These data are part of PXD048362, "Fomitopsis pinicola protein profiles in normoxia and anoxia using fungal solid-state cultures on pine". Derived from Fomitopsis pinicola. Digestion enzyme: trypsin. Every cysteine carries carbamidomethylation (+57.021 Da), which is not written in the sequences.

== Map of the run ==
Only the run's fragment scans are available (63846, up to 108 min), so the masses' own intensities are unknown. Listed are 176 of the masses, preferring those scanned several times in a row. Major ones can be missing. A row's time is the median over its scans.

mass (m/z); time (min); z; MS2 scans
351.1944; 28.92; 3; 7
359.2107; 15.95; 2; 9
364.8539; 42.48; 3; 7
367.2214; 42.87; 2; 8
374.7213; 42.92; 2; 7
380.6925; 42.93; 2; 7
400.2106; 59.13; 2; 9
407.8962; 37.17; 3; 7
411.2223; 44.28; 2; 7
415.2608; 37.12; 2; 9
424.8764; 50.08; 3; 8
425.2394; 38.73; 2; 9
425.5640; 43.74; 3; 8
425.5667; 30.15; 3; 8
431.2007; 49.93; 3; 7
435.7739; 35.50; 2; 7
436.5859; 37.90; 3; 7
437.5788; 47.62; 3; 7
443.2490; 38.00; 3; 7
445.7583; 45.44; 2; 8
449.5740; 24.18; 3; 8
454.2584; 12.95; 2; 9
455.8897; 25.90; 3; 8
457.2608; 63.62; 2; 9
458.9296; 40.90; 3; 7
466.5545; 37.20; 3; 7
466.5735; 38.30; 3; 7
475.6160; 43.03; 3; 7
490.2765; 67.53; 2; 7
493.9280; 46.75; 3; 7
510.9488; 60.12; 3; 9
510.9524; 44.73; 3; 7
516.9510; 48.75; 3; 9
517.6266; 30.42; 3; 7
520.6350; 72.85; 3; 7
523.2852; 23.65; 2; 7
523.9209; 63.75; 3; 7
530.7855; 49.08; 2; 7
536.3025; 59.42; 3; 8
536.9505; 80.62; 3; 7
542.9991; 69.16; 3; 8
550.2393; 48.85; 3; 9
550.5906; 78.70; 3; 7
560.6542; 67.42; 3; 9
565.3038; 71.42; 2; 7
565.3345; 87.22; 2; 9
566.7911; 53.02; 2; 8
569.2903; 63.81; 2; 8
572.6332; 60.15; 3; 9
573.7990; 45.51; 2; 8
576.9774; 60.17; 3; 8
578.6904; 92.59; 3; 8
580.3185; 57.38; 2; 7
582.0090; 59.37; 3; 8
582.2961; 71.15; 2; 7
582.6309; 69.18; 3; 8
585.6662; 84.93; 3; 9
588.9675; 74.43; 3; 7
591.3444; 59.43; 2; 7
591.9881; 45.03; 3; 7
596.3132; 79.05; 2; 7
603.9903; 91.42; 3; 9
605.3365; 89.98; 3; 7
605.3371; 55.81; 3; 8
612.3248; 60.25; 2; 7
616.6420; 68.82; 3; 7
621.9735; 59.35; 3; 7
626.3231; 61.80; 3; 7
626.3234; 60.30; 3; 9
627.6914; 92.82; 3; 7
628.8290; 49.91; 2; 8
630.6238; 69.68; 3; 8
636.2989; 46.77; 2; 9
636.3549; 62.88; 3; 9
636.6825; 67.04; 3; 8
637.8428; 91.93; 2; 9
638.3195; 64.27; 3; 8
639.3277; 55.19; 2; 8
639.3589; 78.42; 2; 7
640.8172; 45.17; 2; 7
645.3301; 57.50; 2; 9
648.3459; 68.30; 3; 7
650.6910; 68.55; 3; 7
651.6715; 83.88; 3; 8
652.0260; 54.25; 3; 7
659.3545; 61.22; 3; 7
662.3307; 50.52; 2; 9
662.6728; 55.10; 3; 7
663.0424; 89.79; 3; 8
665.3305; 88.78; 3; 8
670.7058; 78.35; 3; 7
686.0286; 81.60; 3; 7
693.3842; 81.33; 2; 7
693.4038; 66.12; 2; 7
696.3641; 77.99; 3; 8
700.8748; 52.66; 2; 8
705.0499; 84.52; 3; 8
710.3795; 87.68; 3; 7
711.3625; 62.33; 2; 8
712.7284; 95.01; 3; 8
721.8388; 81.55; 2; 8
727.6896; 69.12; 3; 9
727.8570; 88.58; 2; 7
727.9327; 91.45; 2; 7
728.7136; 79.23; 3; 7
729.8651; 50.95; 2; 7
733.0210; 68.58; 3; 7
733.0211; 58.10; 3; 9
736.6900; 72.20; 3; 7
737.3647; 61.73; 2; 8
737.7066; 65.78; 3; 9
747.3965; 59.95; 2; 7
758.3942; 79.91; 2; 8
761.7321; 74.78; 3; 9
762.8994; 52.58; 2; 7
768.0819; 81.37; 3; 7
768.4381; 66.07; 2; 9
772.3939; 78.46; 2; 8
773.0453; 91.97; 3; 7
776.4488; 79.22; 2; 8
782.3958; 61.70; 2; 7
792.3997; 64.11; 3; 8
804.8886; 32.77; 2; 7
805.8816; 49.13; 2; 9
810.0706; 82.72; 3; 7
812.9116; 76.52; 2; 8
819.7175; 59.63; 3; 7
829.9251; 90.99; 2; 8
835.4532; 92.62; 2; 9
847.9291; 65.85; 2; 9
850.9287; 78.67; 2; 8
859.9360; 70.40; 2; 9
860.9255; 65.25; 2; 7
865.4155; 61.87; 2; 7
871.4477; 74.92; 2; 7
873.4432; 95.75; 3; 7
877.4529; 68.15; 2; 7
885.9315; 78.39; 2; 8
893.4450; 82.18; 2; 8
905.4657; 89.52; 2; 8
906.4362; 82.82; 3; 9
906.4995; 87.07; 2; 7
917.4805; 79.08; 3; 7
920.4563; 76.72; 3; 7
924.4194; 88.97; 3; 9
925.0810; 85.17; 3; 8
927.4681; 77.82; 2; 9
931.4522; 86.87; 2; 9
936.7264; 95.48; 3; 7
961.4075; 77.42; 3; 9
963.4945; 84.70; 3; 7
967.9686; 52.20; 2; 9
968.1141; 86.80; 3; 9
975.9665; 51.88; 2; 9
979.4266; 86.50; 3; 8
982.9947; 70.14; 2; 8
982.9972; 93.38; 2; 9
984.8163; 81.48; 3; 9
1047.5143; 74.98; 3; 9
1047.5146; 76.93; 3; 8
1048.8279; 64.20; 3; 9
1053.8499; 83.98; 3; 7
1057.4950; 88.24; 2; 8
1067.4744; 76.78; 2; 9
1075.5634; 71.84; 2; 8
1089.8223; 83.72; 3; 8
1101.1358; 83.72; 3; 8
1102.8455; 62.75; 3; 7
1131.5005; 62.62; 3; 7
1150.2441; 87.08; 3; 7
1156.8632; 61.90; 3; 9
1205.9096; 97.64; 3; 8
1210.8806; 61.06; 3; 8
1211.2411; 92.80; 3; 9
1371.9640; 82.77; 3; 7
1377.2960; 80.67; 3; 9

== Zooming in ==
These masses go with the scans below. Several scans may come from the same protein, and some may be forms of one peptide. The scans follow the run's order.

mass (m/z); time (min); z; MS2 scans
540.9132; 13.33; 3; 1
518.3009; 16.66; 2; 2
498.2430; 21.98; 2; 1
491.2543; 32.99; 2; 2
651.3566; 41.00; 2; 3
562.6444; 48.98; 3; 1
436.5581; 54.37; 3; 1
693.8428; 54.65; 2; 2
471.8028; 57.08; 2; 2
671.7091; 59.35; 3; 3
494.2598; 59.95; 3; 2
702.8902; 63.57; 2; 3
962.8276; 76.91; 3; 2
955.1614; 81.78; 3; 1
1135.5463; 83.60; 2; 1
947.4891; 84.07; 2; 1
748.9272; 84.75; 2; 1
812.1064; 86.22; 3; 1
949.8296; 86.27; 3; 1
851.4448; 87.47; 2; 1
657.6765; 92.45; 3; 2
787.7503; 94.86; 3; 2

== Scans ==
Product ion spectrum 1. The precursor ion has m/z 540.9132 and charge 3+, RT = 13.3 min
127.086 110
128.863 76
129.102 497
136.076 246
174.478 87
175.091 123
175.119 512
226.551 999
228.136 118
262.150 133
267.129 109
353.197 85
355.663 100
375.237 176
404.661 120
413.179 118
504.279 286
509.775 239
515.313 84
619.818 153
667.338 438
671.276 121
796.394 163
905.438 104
Proposed peptides: {"HKSNQDDEYELSR": 0.98}
From: Sec1-like protein (FOMPIDRAFT_1142934, S8FXI3, Fomitopsis schrenkii)
Identified fragments: [(175.12, "y1"), (667.34, "y5"), (504.28, "y4"), (136.08, "Imm-Y"), (375.24, "y3"), (796.39, "y6"), (262.15, "y2"), (671.28, "b11-H2O²⁺"), (404.66, "b7-NH3²⁺"), (413.18, "b7²⁺"), (355.66, "b6²⁺"), (353.20, "b3")]

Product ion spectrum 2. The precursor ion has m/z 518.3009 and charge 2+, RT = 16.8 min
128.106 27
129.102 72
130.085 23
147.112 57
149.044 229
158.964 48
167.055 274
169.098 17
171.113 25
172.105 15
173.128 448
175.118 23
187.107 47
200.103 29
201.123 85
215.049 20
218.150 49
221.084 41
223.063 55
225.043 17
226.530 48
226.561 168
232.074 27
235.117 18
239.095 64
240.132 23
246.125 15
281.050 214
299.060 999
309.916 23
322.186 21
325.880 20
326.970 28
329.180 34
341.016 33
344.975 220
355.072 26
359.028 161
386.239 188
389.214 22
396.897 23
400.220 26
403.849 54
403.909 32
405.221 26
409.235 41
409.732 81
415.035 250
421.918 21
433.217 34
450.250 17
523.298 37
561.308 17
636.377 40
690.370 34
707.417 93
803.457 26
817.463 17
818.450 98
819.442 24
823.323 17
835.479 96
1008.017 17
Proposed peptides: {"SIQALHPAAK": 0.99}
From: T-complex protein 1 subunit delta (FOMPIDRAFT_1132484, S8DW79, Fomitopsis schrenkii)
Identified fragments: [(173.13, "a2"), (386.24, "y4"), (818.45, "b8"), (835.48, "y8"), (707.42, "y7"), (201.12, "b2"), (409.73, "b8²⁺"), (129.10, "y1-H2O"), (147.11, "y1"), (218.15, "y2"), (636.38, "y6"), (523.30, "y5"), (329.18, "b3"), (400.22, "b4"), (130.09, "y1-NH3"), (240.13, "PAA internal"), (322.19, "ALH internal")]

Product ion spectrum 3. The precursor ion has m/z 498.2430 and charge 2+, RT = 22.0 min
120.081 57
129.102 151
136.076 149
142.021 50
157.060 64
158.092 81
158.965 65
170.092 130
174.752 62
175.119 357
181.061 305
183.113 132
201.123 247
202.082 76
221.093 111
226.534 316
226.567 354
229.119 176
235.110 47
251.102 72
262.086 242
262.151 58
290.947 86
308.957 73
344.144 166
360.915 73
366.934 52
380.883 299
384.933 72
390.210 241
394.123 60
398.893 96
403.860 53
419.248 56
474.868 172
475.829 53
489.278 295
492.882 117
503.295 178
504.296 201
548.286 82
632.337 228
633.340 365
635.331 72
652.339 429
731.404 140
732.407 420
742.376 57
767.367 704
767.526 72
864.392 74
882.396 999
Proposed peptides: {"IDDYVQSR": 0.99}
From: T-complex protein 1 subunit delta (FOMPIDRAFT_1132484, S8DW79, Fomitopsis schrenkii)
Identified fragments: [(882.40, "y7"), (767.37, "y6"), (652.34, "y5"), (175.12, "y1"), (489.28, "y4"), (201.12, "a2"), (390.21, "y3"), (229.12, "b2"), (344.14, "b3"), (136.08, "Imm-Y"), (158.09, "y1-NH3"), (864.39, "y7-H2O"), (394.12, "DDY internal"), (262.15, "y2")]

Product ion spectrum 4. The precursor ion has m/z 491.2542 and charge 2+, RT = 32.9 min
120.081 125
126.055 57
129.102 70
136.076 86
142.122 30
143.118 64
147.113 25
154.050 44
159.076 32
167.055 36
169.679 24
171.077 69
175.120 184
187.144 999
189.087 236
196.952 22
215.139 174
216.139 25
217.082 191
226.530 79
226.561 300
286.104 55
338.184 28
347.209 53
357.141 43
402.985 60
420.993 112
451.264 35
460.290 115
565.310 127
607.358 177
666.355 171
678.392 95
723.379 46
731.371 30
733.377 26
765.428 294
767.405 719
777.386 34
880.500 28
Proposed peptides: {"SESAFLTAR": 0.99}
From: Sec1-like protein (FOMPIDRAFT_1142934, S8FXI3, Fomitopsis schrenkii)
Identified fragments: [(765.43, "y7"), (189.09, "a2"), (217.08, "b2"), (175.12, "y1"), (607.36, "y5"), (120.08, "Imm-F"), (460.29, "y4"), (678.39, "y6"), (286.10, "b3-H2O"), (347.21, "y3"), (357.14, "b4-H2O")]

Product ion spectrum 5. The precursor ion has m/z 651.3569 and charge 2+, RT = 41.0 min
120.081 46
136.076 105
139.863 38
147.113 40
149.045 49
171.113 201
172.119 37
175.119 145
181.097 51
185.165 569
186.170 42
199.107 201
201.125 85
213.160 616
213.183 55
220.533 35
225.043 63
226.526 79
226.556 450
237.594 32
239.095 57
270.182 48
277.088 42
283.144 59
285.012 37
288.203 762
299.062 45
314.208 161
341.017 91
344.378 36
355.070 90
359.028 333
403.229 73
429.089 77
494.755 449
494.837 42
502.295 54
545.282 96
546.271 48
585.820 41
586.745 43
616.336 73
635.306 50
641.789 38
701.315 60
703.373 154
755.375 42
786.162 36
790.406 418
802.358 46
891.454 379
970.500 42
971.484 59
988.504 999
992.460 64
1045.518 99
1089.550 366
Proposed peptides: {"LVTPTSSNVDLR": 0.99}
From: T-complex protein 1 subunit delta (FOMPIDRAFT_1132484, S8DW79, Fomitopsis schrenkii)
Identified fragments: [(988.50, "y9"), (288.20, "y2"), (213.16, "b2"), (185.17, "a2"), (494.76, "y9²⁺"), (790.41, "y7"), (891.45, "y8"), (1089.55, "y10"), (199.11, "TP internal"), (171.11, "TP-CO internal"), (314.21, "b3"), (703.37, "y6"), (175.12, "y1"), (545.28, "y10²⁺"), (201.13, "VT internal"), (616.34, "y5"), (403.23, "y3"), (971.48, "y9-NH3"), (502.30, "y4"), (181.10, "TP-H2O internal"), (186.17, "a2 iso1"), (970.50, "y9-H2O")]

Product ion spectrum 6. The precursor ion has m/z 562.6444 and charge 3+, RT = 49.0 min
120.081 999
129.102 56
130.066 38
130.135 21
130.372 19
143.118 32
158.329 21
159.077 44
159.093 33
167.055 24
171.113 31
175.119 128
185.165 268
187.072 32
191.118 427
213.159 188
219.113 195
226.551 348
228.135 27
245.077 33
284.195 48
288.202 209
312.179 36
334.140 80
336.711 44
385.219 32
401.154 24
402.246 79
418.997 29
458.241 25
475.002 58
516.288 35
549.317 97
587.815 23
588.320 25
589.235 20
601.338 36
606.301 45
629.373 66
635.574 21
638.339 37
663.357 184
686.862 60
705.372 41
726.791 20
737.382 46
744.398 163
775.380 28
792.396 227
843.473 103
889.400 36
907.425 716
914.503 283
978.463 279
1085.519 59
Relative to scan 5, this peptide measures about 384.21 Da heavier. The peaks in common include that scan's b2, y1 and y2. Moved by the same mass, divided by the ion's charge: scan 5's y9²⁺ to 686.86 (y12²⁺ here), y10²⁺ to 737.38 (y13²⁺ here).
Proposed peptides: {"LVTPTSSNVDLRDIR": 0.99}
From: T-complex protein 1 subunit delta (FOMPIDRAFT_1132484, S8DW79, Fomitopsis schrenkii)
Identified fragments: [(185.17, "a2"), (288.20, "y2"), (213.16, "b2"), (175.12, "y1"), (686.86, "y12²⁺"), (737.38, "y13²⁺"), (336.71, "y5²⁺"), (638.34, "y11²⁺"), (385.22, "y3-H2O"), (588.32, "y10²⁺ iso1"), (458.24, "y12³⁺"), (587.82, "y10²⁺")]
Another precursor seems to contribute: FADENFNLR (2+), giving b2 219.11, b3 334.14, y3 402.25, y4 549.32, y5 663.36, y6 792.40, y7 907.43, y8 978.46

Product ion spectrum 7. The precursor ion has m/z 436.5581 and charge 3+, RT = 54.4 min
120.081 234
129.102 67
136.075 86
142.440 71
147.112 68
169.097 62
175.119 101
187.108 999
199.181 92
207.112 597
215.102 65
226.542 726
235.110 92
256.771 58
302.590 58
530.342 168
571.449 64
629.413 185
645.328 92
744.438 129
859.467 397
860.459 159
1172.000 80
Proposed peptides: {"DVSFDDVLNKR": 0.99}
From: protein kinase C (DAEQUDRAFT_748661, A0A165TRJ8, Daedalea quercina)
Identified fragments: [(187.11, "a2"), (207.11, "SF-CO internal"), (859.47, "y7"), (120.08, "Imm-F"), (629.41, "y5"), (530.34, "y4"), (744.44, "y6"), (175.12, "y1"), (235.11, "SF internal"), (215.10, "b2")]

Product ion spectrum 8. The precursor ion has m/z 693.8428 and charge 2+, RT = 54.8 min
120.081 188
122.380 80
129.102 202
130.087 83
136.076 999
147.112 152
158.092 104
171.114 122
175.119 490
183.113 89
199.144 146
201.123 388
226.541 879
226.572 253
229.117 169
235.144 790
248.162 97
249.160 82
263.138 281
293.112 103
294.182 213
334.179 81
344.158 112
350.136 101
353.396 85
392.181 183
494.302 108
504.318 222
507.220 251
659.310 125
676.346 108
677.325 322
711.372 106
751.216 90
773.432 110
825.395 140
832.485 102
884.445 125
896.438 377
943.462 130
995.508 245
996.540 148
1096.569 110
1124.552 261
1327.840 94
Proposed peptides: {"VYEVADTDFVTK": 0.99}
From: Sec1-like protein (FOMPIDRAFT_1142934, S8FXI3, Fomitopsis schrenkii)
Identified fragments: [(136.08, "Imm-Y"), (235.14, "a2"), (201.12, "VT internal"), (896.44, "y8"), (677.33, "b6"), (263.14, "b2"), (1124.55, "y10"), (995.51, "y9"), (129.10, "y1-H2O"), (120.08, "Imm-F"), (392.18, "b3"), (229.12, "EV internal"), (147.11, "y1"), (825.40, "y7"), (659.31, "b6-H2O"), (171.11, "VA internal"), (494.30, "y4"), (293.11, "YE internal"), (248.16, "y2"), (183.11, "VT-H2O internal"), (130.09, "y1-NH3")]

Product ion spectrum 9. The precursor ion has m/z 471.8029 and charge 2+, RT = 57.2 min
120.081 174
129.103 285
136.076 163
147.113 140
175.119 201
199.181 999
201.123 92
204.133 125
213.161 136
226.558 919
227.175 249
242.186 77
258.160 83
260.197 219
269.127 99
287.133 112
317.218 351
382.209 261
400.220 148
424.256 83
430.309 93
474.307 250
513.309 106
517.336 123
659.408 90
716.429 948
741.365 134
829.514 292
Proposed peptides: {"ILGAASILGK": 0.99}
From: Acetoin reductase family protein (DAEQUDRAFT_333269, A0A165PME1, Daedalea quercina)
Identified fragments: [(199.18, "a2"), (716.43, "y8"), (317.22, "y3"), (829.51, "y9"), (129.10, "y1-H2O"), (227.18, "b2"), (147.11, "y1"), (204.13, "y2"), (517.34, "y5"), (287.13, "GAAS internal"), (513.31, "b6"), (430.31, "y4"), (201.12, "SI internal"), (659.41, "y7")]

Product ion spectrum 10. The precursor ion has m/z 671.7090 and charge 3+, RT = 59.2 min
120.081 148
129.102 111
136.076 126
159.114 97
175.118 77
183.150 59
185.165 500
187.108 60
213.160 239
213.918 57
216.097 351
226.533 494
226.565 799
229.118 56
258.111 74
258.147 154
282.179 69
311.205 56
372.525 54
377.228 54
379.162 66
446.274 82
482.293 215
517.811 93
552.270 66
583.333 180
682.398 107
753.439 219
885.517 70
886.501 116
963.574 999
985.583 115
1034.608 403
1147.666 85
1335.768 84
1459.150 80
Proposed peptides: {"IVSQYSSTLAPIAVHAVTR": 0.99}
From: T-complex protein 1 subunit delta (FOMPIDRAFT_1132484, S8DW79, Fomitopsis schrenkii)
Identified fragments: [(963.57, "y9"), (185.17, "a2"), (1034.61, "y10"), (216.10, "SQ internal"), (213.16, "b2"), (753.44, "y7"), (482.29, "y9²⁺"), (583.33, "y5"), (136.08, "Imm-Y"), (682.40, "y6"), (159.11, "VS-CO internal"), (517.81, "y10²⁺"), (1335.77, "y13"), (446.27, "y4"), (175.12, "y1"), (282.18, "b3-H2O"), (379.16, "SQY internal"), (187.11, "VS internal"), (377.23, "y7²⁺")]

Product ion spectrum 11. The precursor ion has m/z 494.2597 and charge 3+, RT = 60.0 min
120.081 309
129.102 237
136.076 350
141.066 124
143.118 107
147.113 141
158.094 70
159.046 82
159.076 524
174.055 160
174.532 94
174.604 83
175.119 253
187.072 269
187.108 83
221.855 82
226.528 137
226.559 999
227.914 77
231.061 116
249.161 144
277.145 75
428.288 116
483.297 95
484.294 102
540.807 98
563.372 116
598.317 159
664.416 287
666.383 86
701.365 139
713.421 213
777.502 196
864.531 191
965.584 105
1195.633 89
Proposed peptides: {"DAVDDTSLTFLKR": 0.99}
From: T-complex protein 1 subunit delta (FOMPIDRAFT_1132484, S8DW79, Fomitopsis schrenkii)
Identified fragments: [(159.08, "a2"), (120.08, "Imm-F"), (664.42, "y5"), (187.07, "b2"), (175.12, "y1"), (777.50, "y6"), (864.53, "y7"), (598.32, "y10²⁺"), (231.06, "DD internal"), (563.37, "y4"), (965.58, "y8"), (540.81, "y9²⁺"), (483.30, "y8²⁺"), (1195.63, "y10"), (158.09, "y1-NH3")]

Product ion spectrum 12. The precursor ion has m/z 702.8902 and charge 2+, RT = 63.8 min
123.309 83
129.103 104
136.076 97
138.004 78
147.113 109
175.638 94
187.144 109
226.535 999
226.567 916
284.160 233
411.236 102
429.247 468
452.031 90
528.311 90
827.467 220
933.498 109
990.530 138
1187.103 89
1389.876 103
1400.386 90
Proposed peptides: {"VTTLYGIEVPQGK": 0.90}
From: TauD/TfdA-like domain-containing protein (FOMPIDRAFT_1026099, S8DQ07, Fomitopsis schrenkii)
Identified fragments: [(429.25, "y4"), (284.16, "b3-H2O"), (827.47, "y8"), (990.53, "y9"), (147.11, "y1"), (129.10, "y1-H2O"), (411.24, "y4-H2O"), (136.08, "Imm-Y"), (528.31, "y5")]

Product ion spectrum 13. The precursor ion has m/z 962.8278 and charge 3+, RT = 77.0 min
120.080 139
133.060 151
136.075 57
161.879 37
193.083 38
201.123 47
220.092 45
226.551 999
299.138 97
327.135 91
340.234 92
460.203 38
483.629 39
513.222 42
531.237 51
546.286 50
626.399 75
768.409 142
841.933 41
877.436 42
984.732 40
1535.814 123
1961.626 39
Proposed peptides: none found

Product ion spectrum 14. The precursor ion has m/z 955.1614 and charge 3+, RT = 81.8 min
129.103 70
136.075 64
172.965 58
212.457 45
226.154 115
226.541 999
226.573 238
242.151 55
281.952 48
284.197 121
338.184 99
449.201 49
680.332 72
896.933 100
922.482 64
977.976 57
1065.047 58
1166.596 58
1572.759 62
Proposed peptides: {"IGIIQFQLSAPKPDM(+15.99)DNTVVINDYR": 0.60}
From: T-complex protein 1 subunit delta (FOMPIDRAFT_1132484, S8DW79, Fomitopsis schrenkii), if the peptide is right
Identified fragments: [(284.20, "b3"), (896.93, "y15²⁺"), (338.18, "y2"), (680.33, "y5"), (136.08, "Imm-Y")]

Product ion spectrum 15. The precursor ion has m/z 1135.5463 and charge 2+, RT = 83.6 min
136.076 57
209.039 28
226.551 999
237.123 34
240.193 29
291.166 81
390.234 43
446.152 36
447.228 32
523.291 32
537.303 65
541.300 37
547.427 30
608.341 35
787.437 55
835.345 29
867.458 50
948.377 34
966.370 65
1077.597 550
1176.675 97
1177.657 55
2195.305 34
Proposed peptides: {"YDDGTGDELQVPLGTTAFVSGK": 0.90}
From: TauD/TfdA-like domain-containing protein (FOMPIDRAFT_1026099, S8DQ07, Fomitopsis schrenkii)
Identified fragments: [(1077.60, "y11"), (291.17, "y3"), (966.37, "b9"), (537.30, "y5"), (136.08, "Imm-Y"), (867.46, "y9"), (390.23, "y4"), (541.30, "PLGTTA internal"), (608.34, "y6")]

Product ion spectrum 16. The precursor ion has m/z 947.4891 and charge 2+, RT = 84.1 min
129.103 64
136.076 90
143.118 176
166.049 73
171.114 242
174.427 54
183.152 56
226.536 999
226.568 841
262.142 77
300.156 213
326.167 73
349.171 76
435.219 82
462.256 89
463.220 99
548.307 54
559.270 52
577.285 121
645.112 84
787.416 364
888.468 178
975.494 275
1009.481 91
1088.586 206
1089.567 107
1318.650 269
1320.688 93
Proposed peptides: {"AVEYLTEISTPIDLSDK": 0.99}
From: T-complex protein 1 subunit delta (FOMPIDRAFT_1132484, S8DW79, Fomitopsis schrenkii)
Identified fragments: [(787.42, "y7"), (975.49, "y9"), (171.11, "b2"), (300.16, "b3"), (1088.59, "y10"), (888.47, "y8"), (143.12, "a2"), (577.29, "y5"), (1089.57, "b10-H2O"), (463.22, "b4"), (136.08, "Imm-Y"), (462.26, "y4"), (262.14, "y2"), (349.17, "y3"), (129.10, "y1-H2O"), (559.27, "y5-H2O")]

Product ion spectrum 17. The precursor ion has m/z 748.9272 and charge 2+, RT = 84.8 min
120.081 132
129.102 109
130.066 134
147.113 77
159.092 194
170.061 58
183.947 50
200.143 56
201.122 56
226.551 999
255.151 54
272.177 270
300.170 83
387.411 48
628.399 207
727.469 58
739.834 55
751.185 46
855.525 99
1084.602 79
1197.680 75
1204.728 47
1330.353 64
Proposed peptides: {"WLLNDGAVPLTGIK": 0.90}
From: Phosphoglycerate mutase-like protein (DAEQUDRAFT_745340, A0A165Q7F8, Daedalea quercina)
Identified fragments: [(272.18, "a2"), (628.40, "y6"), (159.09, "Imm-W"), (129.10, "y1-H2O"), (855.53, "y9"), (300.17, "b2"), (1084.60, "y11"), (147.11, "y1"), (1197.68, "y12"), (727.47, "y7")]

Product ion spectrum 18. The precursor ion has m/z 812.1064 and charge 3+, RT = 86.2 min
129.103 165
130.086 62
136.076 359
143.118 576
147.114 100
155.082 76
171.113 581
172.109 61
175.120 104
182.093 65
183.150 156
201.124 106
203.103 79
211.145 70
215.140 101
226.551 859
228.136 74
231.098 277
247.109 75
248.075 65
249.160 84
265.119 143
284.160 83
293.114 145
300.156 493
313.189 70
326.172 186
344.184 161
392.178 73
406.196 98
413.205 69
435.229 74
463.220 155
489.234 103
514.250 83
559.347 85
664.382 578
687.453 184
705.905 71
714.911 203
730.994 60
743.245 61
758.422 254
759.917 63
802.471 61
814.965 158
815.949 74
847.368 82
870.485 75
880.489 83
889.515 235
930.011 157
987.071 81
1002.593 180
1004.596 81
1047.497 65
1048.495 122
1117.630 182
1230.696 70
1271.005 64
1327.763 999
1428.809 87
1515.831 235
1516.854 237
Relative to scan 16, the neutral mass is about 540.33 Da heavier. The peaks in common include scan 16's b2, b3 and b4. Moved by the same mass: that scan's y2 to 802.47 (y7 here), y3 to 889.52 (y8 here), y4 to 1002.59 (y9 here), y5 to 1117.63 (y10 here), y7 to 1327.76 (y12 here).
Proposed peptides: {"AVEYLTEISTPIDLSDKSALLR": 0.99}
From: T-complex protein 1 subunit delta (FOMPIDRAFT_1132484, S8DW79, Fomitopsis schrenkii)
Identified fragments: [(1327.76, "y12"), (171.11, "b2"), (664.38, "y12²⁺"), (143.12, "a2"), (300.16, "b3"), (136.08, "Imm-Y"), (231.10, "TE internal"), (758.42, "y14²⁺"), (889.52, "y8"), (1515.83, "y14"), (714.91, "y13²⁺"), (326.17, "PID internal"), (687.45, "y6"), (1117.63, "y10"), (1002.59, "y9"), (344.18, "LTE internal"), (814.97, "y15²⁺"), (930.01, "y17²⁺"), (183.15, "PI-CO internal"), (463.22, "b4"), (293.11, "EY internal"), (265.12, "EY-CO internal"), (201.12, "IS internal"), (175.12, "y1"), (215.14, "LT internal"), (406.20, "EYL internal"), (1428.81, "y13"), (203.10, "TE-CO internal"), (870.49, "y16-H2O²⁺"), (705.91, "y13-H2O²⁺"), (1230.70, "y11"), (211.15, "PI internal"), (802.47, "y7")]

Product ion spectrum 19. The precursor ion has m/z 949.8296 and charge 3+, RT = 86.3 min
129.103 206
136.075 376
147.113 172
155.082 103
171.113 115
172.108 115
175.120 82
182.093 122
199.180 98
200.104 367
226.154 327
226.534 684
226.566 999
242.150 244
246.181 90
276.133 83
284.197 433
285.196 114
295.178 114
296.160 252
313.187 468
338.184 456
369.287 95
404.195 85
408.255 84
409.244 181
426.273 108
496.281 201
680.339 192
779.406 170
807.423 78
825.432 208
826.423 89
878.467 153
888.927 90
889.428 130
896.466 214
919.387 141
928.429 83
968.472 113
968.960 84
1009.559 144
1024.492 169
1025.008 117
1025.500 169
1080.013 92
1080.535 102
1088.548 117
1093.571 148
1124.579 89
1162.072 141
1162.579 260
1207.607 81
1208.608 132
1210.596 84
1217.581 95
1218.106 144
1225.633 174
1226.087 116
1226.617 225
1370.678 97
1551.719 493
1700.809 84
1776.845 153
Proposed peptides: {"IGIIQFQLSAPKPDMDNTVVINDYR": 0.99}
From: T-complex protein 1 subunit delta (FOMPIDRAFT_1132484, S8DW79, Fomitopsis schrenkii)
Identified fragments: [(1551.72, "y13"), (338.18, "y2"), (284.20, "b3"), (136.08, "Imm-Y"), (1162.58, "y20²⁺ iso1"), (680.34, "y5"), (779.41, "y6"), (1024.49, "y18²⁺"), (878.47, "y7"), (1776.85, "y15"), (1093.57, "y9"), (1162.07, "y20²⁺"), (1208.61, "y10"), (889.43, "y15²⁺ iso1"), (1088.55, "y19²⁺"), (1226.09, "y21²⁺"), (171.11, "b2"), (426.27, "VVIN internal"), (1217.58, "y21-NH3²⁺"), (1080.01, "y19-NH3²⁺"), (888.93, "y15²⁺"), (404.20, "QFQ internal"), (175.12, "y1")]

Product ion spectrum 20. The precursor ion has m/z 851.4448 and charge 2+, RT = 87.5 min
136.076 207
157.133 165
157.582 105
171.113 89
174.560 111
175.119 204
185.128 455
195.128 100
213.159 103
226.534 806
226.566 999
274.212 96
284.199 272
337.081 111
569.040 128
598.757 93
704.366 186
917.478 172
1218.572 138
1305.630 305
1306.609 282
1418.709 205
Proposed peptides: {"IAVLSDADNVWTELR": 0.99}
From: Sec1-like protein (FOMPIDRAFT_1142934, S8FXI3, Fomitopsis schrenkii)
Identified fragments: [(185.13, "b2"), (1305.63, "y11"), (284.20, "b3"), (1418.71, "y12"), (175.12, "y1"), (704.37, "y5"), (917.48, "y7"), (157.13, "a2"), (1218.57, "y10")]

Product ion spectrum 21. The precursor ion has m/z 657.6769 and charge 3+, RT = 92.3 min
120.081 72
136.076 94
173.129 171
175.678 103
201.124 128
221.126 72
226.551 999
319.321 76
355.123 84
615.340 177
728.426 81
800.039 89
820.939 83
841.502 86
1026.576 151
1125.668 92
Proposed peptides: {"LSMAEQDAVNALLHFGVR": 0.90}
From: Sec1-like protein (FOMPIDRAFT_1142934, S8FXI3, Fomitopsis schrenkii)
Identified fragments: [(615.34, "y5"), (173.13, "a2"), (1026.58, "y9"), (201.12, "b2"), (1125.67, "y10"), (841.50, "y7"), (728.43, "y6"), (120.08, "Imm-F")]

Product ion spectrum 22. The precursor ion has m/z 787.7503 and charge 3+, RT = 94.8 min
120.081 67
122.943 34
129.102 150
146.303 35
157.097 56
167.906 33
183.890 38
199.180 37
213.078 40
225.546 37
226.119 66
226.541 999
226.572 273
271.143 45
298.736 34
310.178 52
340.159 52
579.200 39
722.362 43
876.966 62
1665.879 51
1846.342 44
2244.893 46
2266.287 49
Proposed peptides: {"GVNPGALSPEEFKEIEQLLYK": 0.90}
From: TauD/TfdA-like domain-containing protein (FOMPIDRAFT_1026099, S8DQ07, Fomitopsis schrenkii)
Identified fragments: [(129.10, "a2"), (120.08, "Imm-F"), (226.12, "PGA internal"), (876.97, "y14²⁺"), (157.10, "b2"), (310.18, "y2"), (1665.88, "y13"), (271.14, "b3")]

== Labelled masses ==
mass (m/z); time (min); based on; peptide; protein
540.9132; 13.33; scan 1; HKSNQDDEYELSR; Sec1-like protein (S8FXI3)
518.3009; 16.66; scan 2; SIQALHPAAK; T-complex protein 1 subunit delta (S8DW79)
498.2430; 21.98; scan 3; IDDYVQSR; T-complex protein 1 subunit delta (S8DW79)
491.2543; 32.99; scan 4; SESAFLTAR; Sec1-like protein (S8FXI3)
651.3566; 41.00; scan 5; LVTPTSSNVDLR; T-complex protein 1 subunit delta (S8DW79)
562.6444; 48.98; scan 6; LVTPTSSNVDLRDIR; T-complex protein 1 subunit delta (S8DW79)
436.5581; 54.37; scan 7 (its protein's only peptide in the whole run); DVSFDDVLNKR; protein kinase C (A0A165TRJ8) (rests on one peptide)
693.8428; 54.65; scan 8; VYEVADTDFVTK; Sec1-like protein (S8FXI3)
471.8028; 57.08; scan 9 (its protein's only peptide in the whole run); ILGAASILGK; Acetoin reductase family protein (A0A165PME1) (rests on one peptide)
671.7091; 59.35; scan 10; IVSQYSSTLAPIAVHAVTR; T-complex protein 1 subunit delta (S8DW79)
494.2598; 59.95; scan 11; DAVDDTSLTFLKR; T-complex protein 1 subunit delta (S8DW79)
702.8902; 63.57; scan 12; VTTLYGIEVPQGK; TauD/TfdA-like domain-containing protein (S8DQ07)
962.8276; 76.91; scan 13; no label; -
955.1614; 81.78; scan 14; IGIIQFQLSAPKPDM(+15.99)DNTVVINDYR (uncertain); T-complex protein 1 subunit delta (S8DW79), if the peptide is right
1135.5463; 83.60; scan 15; YDDGTGDELQVPLGTTAFVSGK; TauD/TfdA-like domain-containing protein (S8DQ07)
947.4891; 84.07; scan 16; AVEYLTEISTPIDLSDK; T-complex protein 1 subunit delta (S8DW79)
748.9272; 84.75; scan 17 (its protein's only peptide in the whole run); WLLNDGAVPLTGIK; Phosphoglycerate mutase-like protein (A0A165Q7F8) (rests on one peptide)
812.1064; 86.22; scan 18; AVEYLTEISTPIDLSDKSALLR; T-complex protein 1 subunit delta (S8DW79)
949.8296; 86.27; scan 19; IGIIQFQLSAPKPDMDNTVVINDYR; T-complex protein 1 subunit delta (S8DW79)
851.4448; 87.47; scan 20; IAVLSDADNVWTELR; Sec1-like protein (S8FXI3)
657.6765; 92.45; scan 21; LSMAEQDAVNALLHFGVR; Sec1-like protein (S8FXI3)
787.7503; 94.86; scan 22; GVNPGALSPEEFKEIEQLLYK; TauD/TfdA-like domain-containing protein (S8DQ07)

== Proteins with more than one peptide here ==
- Scans 1, 4, 8, 20 and 21: 5 peptides of Sec1-like protein (FOMPIDRAFT_1142934, S8FXI3, Fomitopsis schrenkii). These scans cover residues 158-166, 237-248, 331-345, 487-504 and 520-532 of its 742 residues.
- Scans 2, 3, 5, 6, 10, 11, 16, 18 and 19: 9 peptides of T-complex protein 1 subunit delta (FOMPIDRAFT_1132484, S8DW79, Fomitopsis schrenkii). These scans cover residues 50-59, 114-135, 147-180, 219-243, 280-292 and 504-511 of its 511 residues. Scan 14 may belong here too.
- Scans 12, 15 and 22: 3 peptides of TauD/TfdA-like domain-containing protein (FOMPIDRAFT_1026099, S8DQ07, Fomitopsis schrenkii). These scans cover residues 28-48, 167-179 and 185-206 of its 396 residues.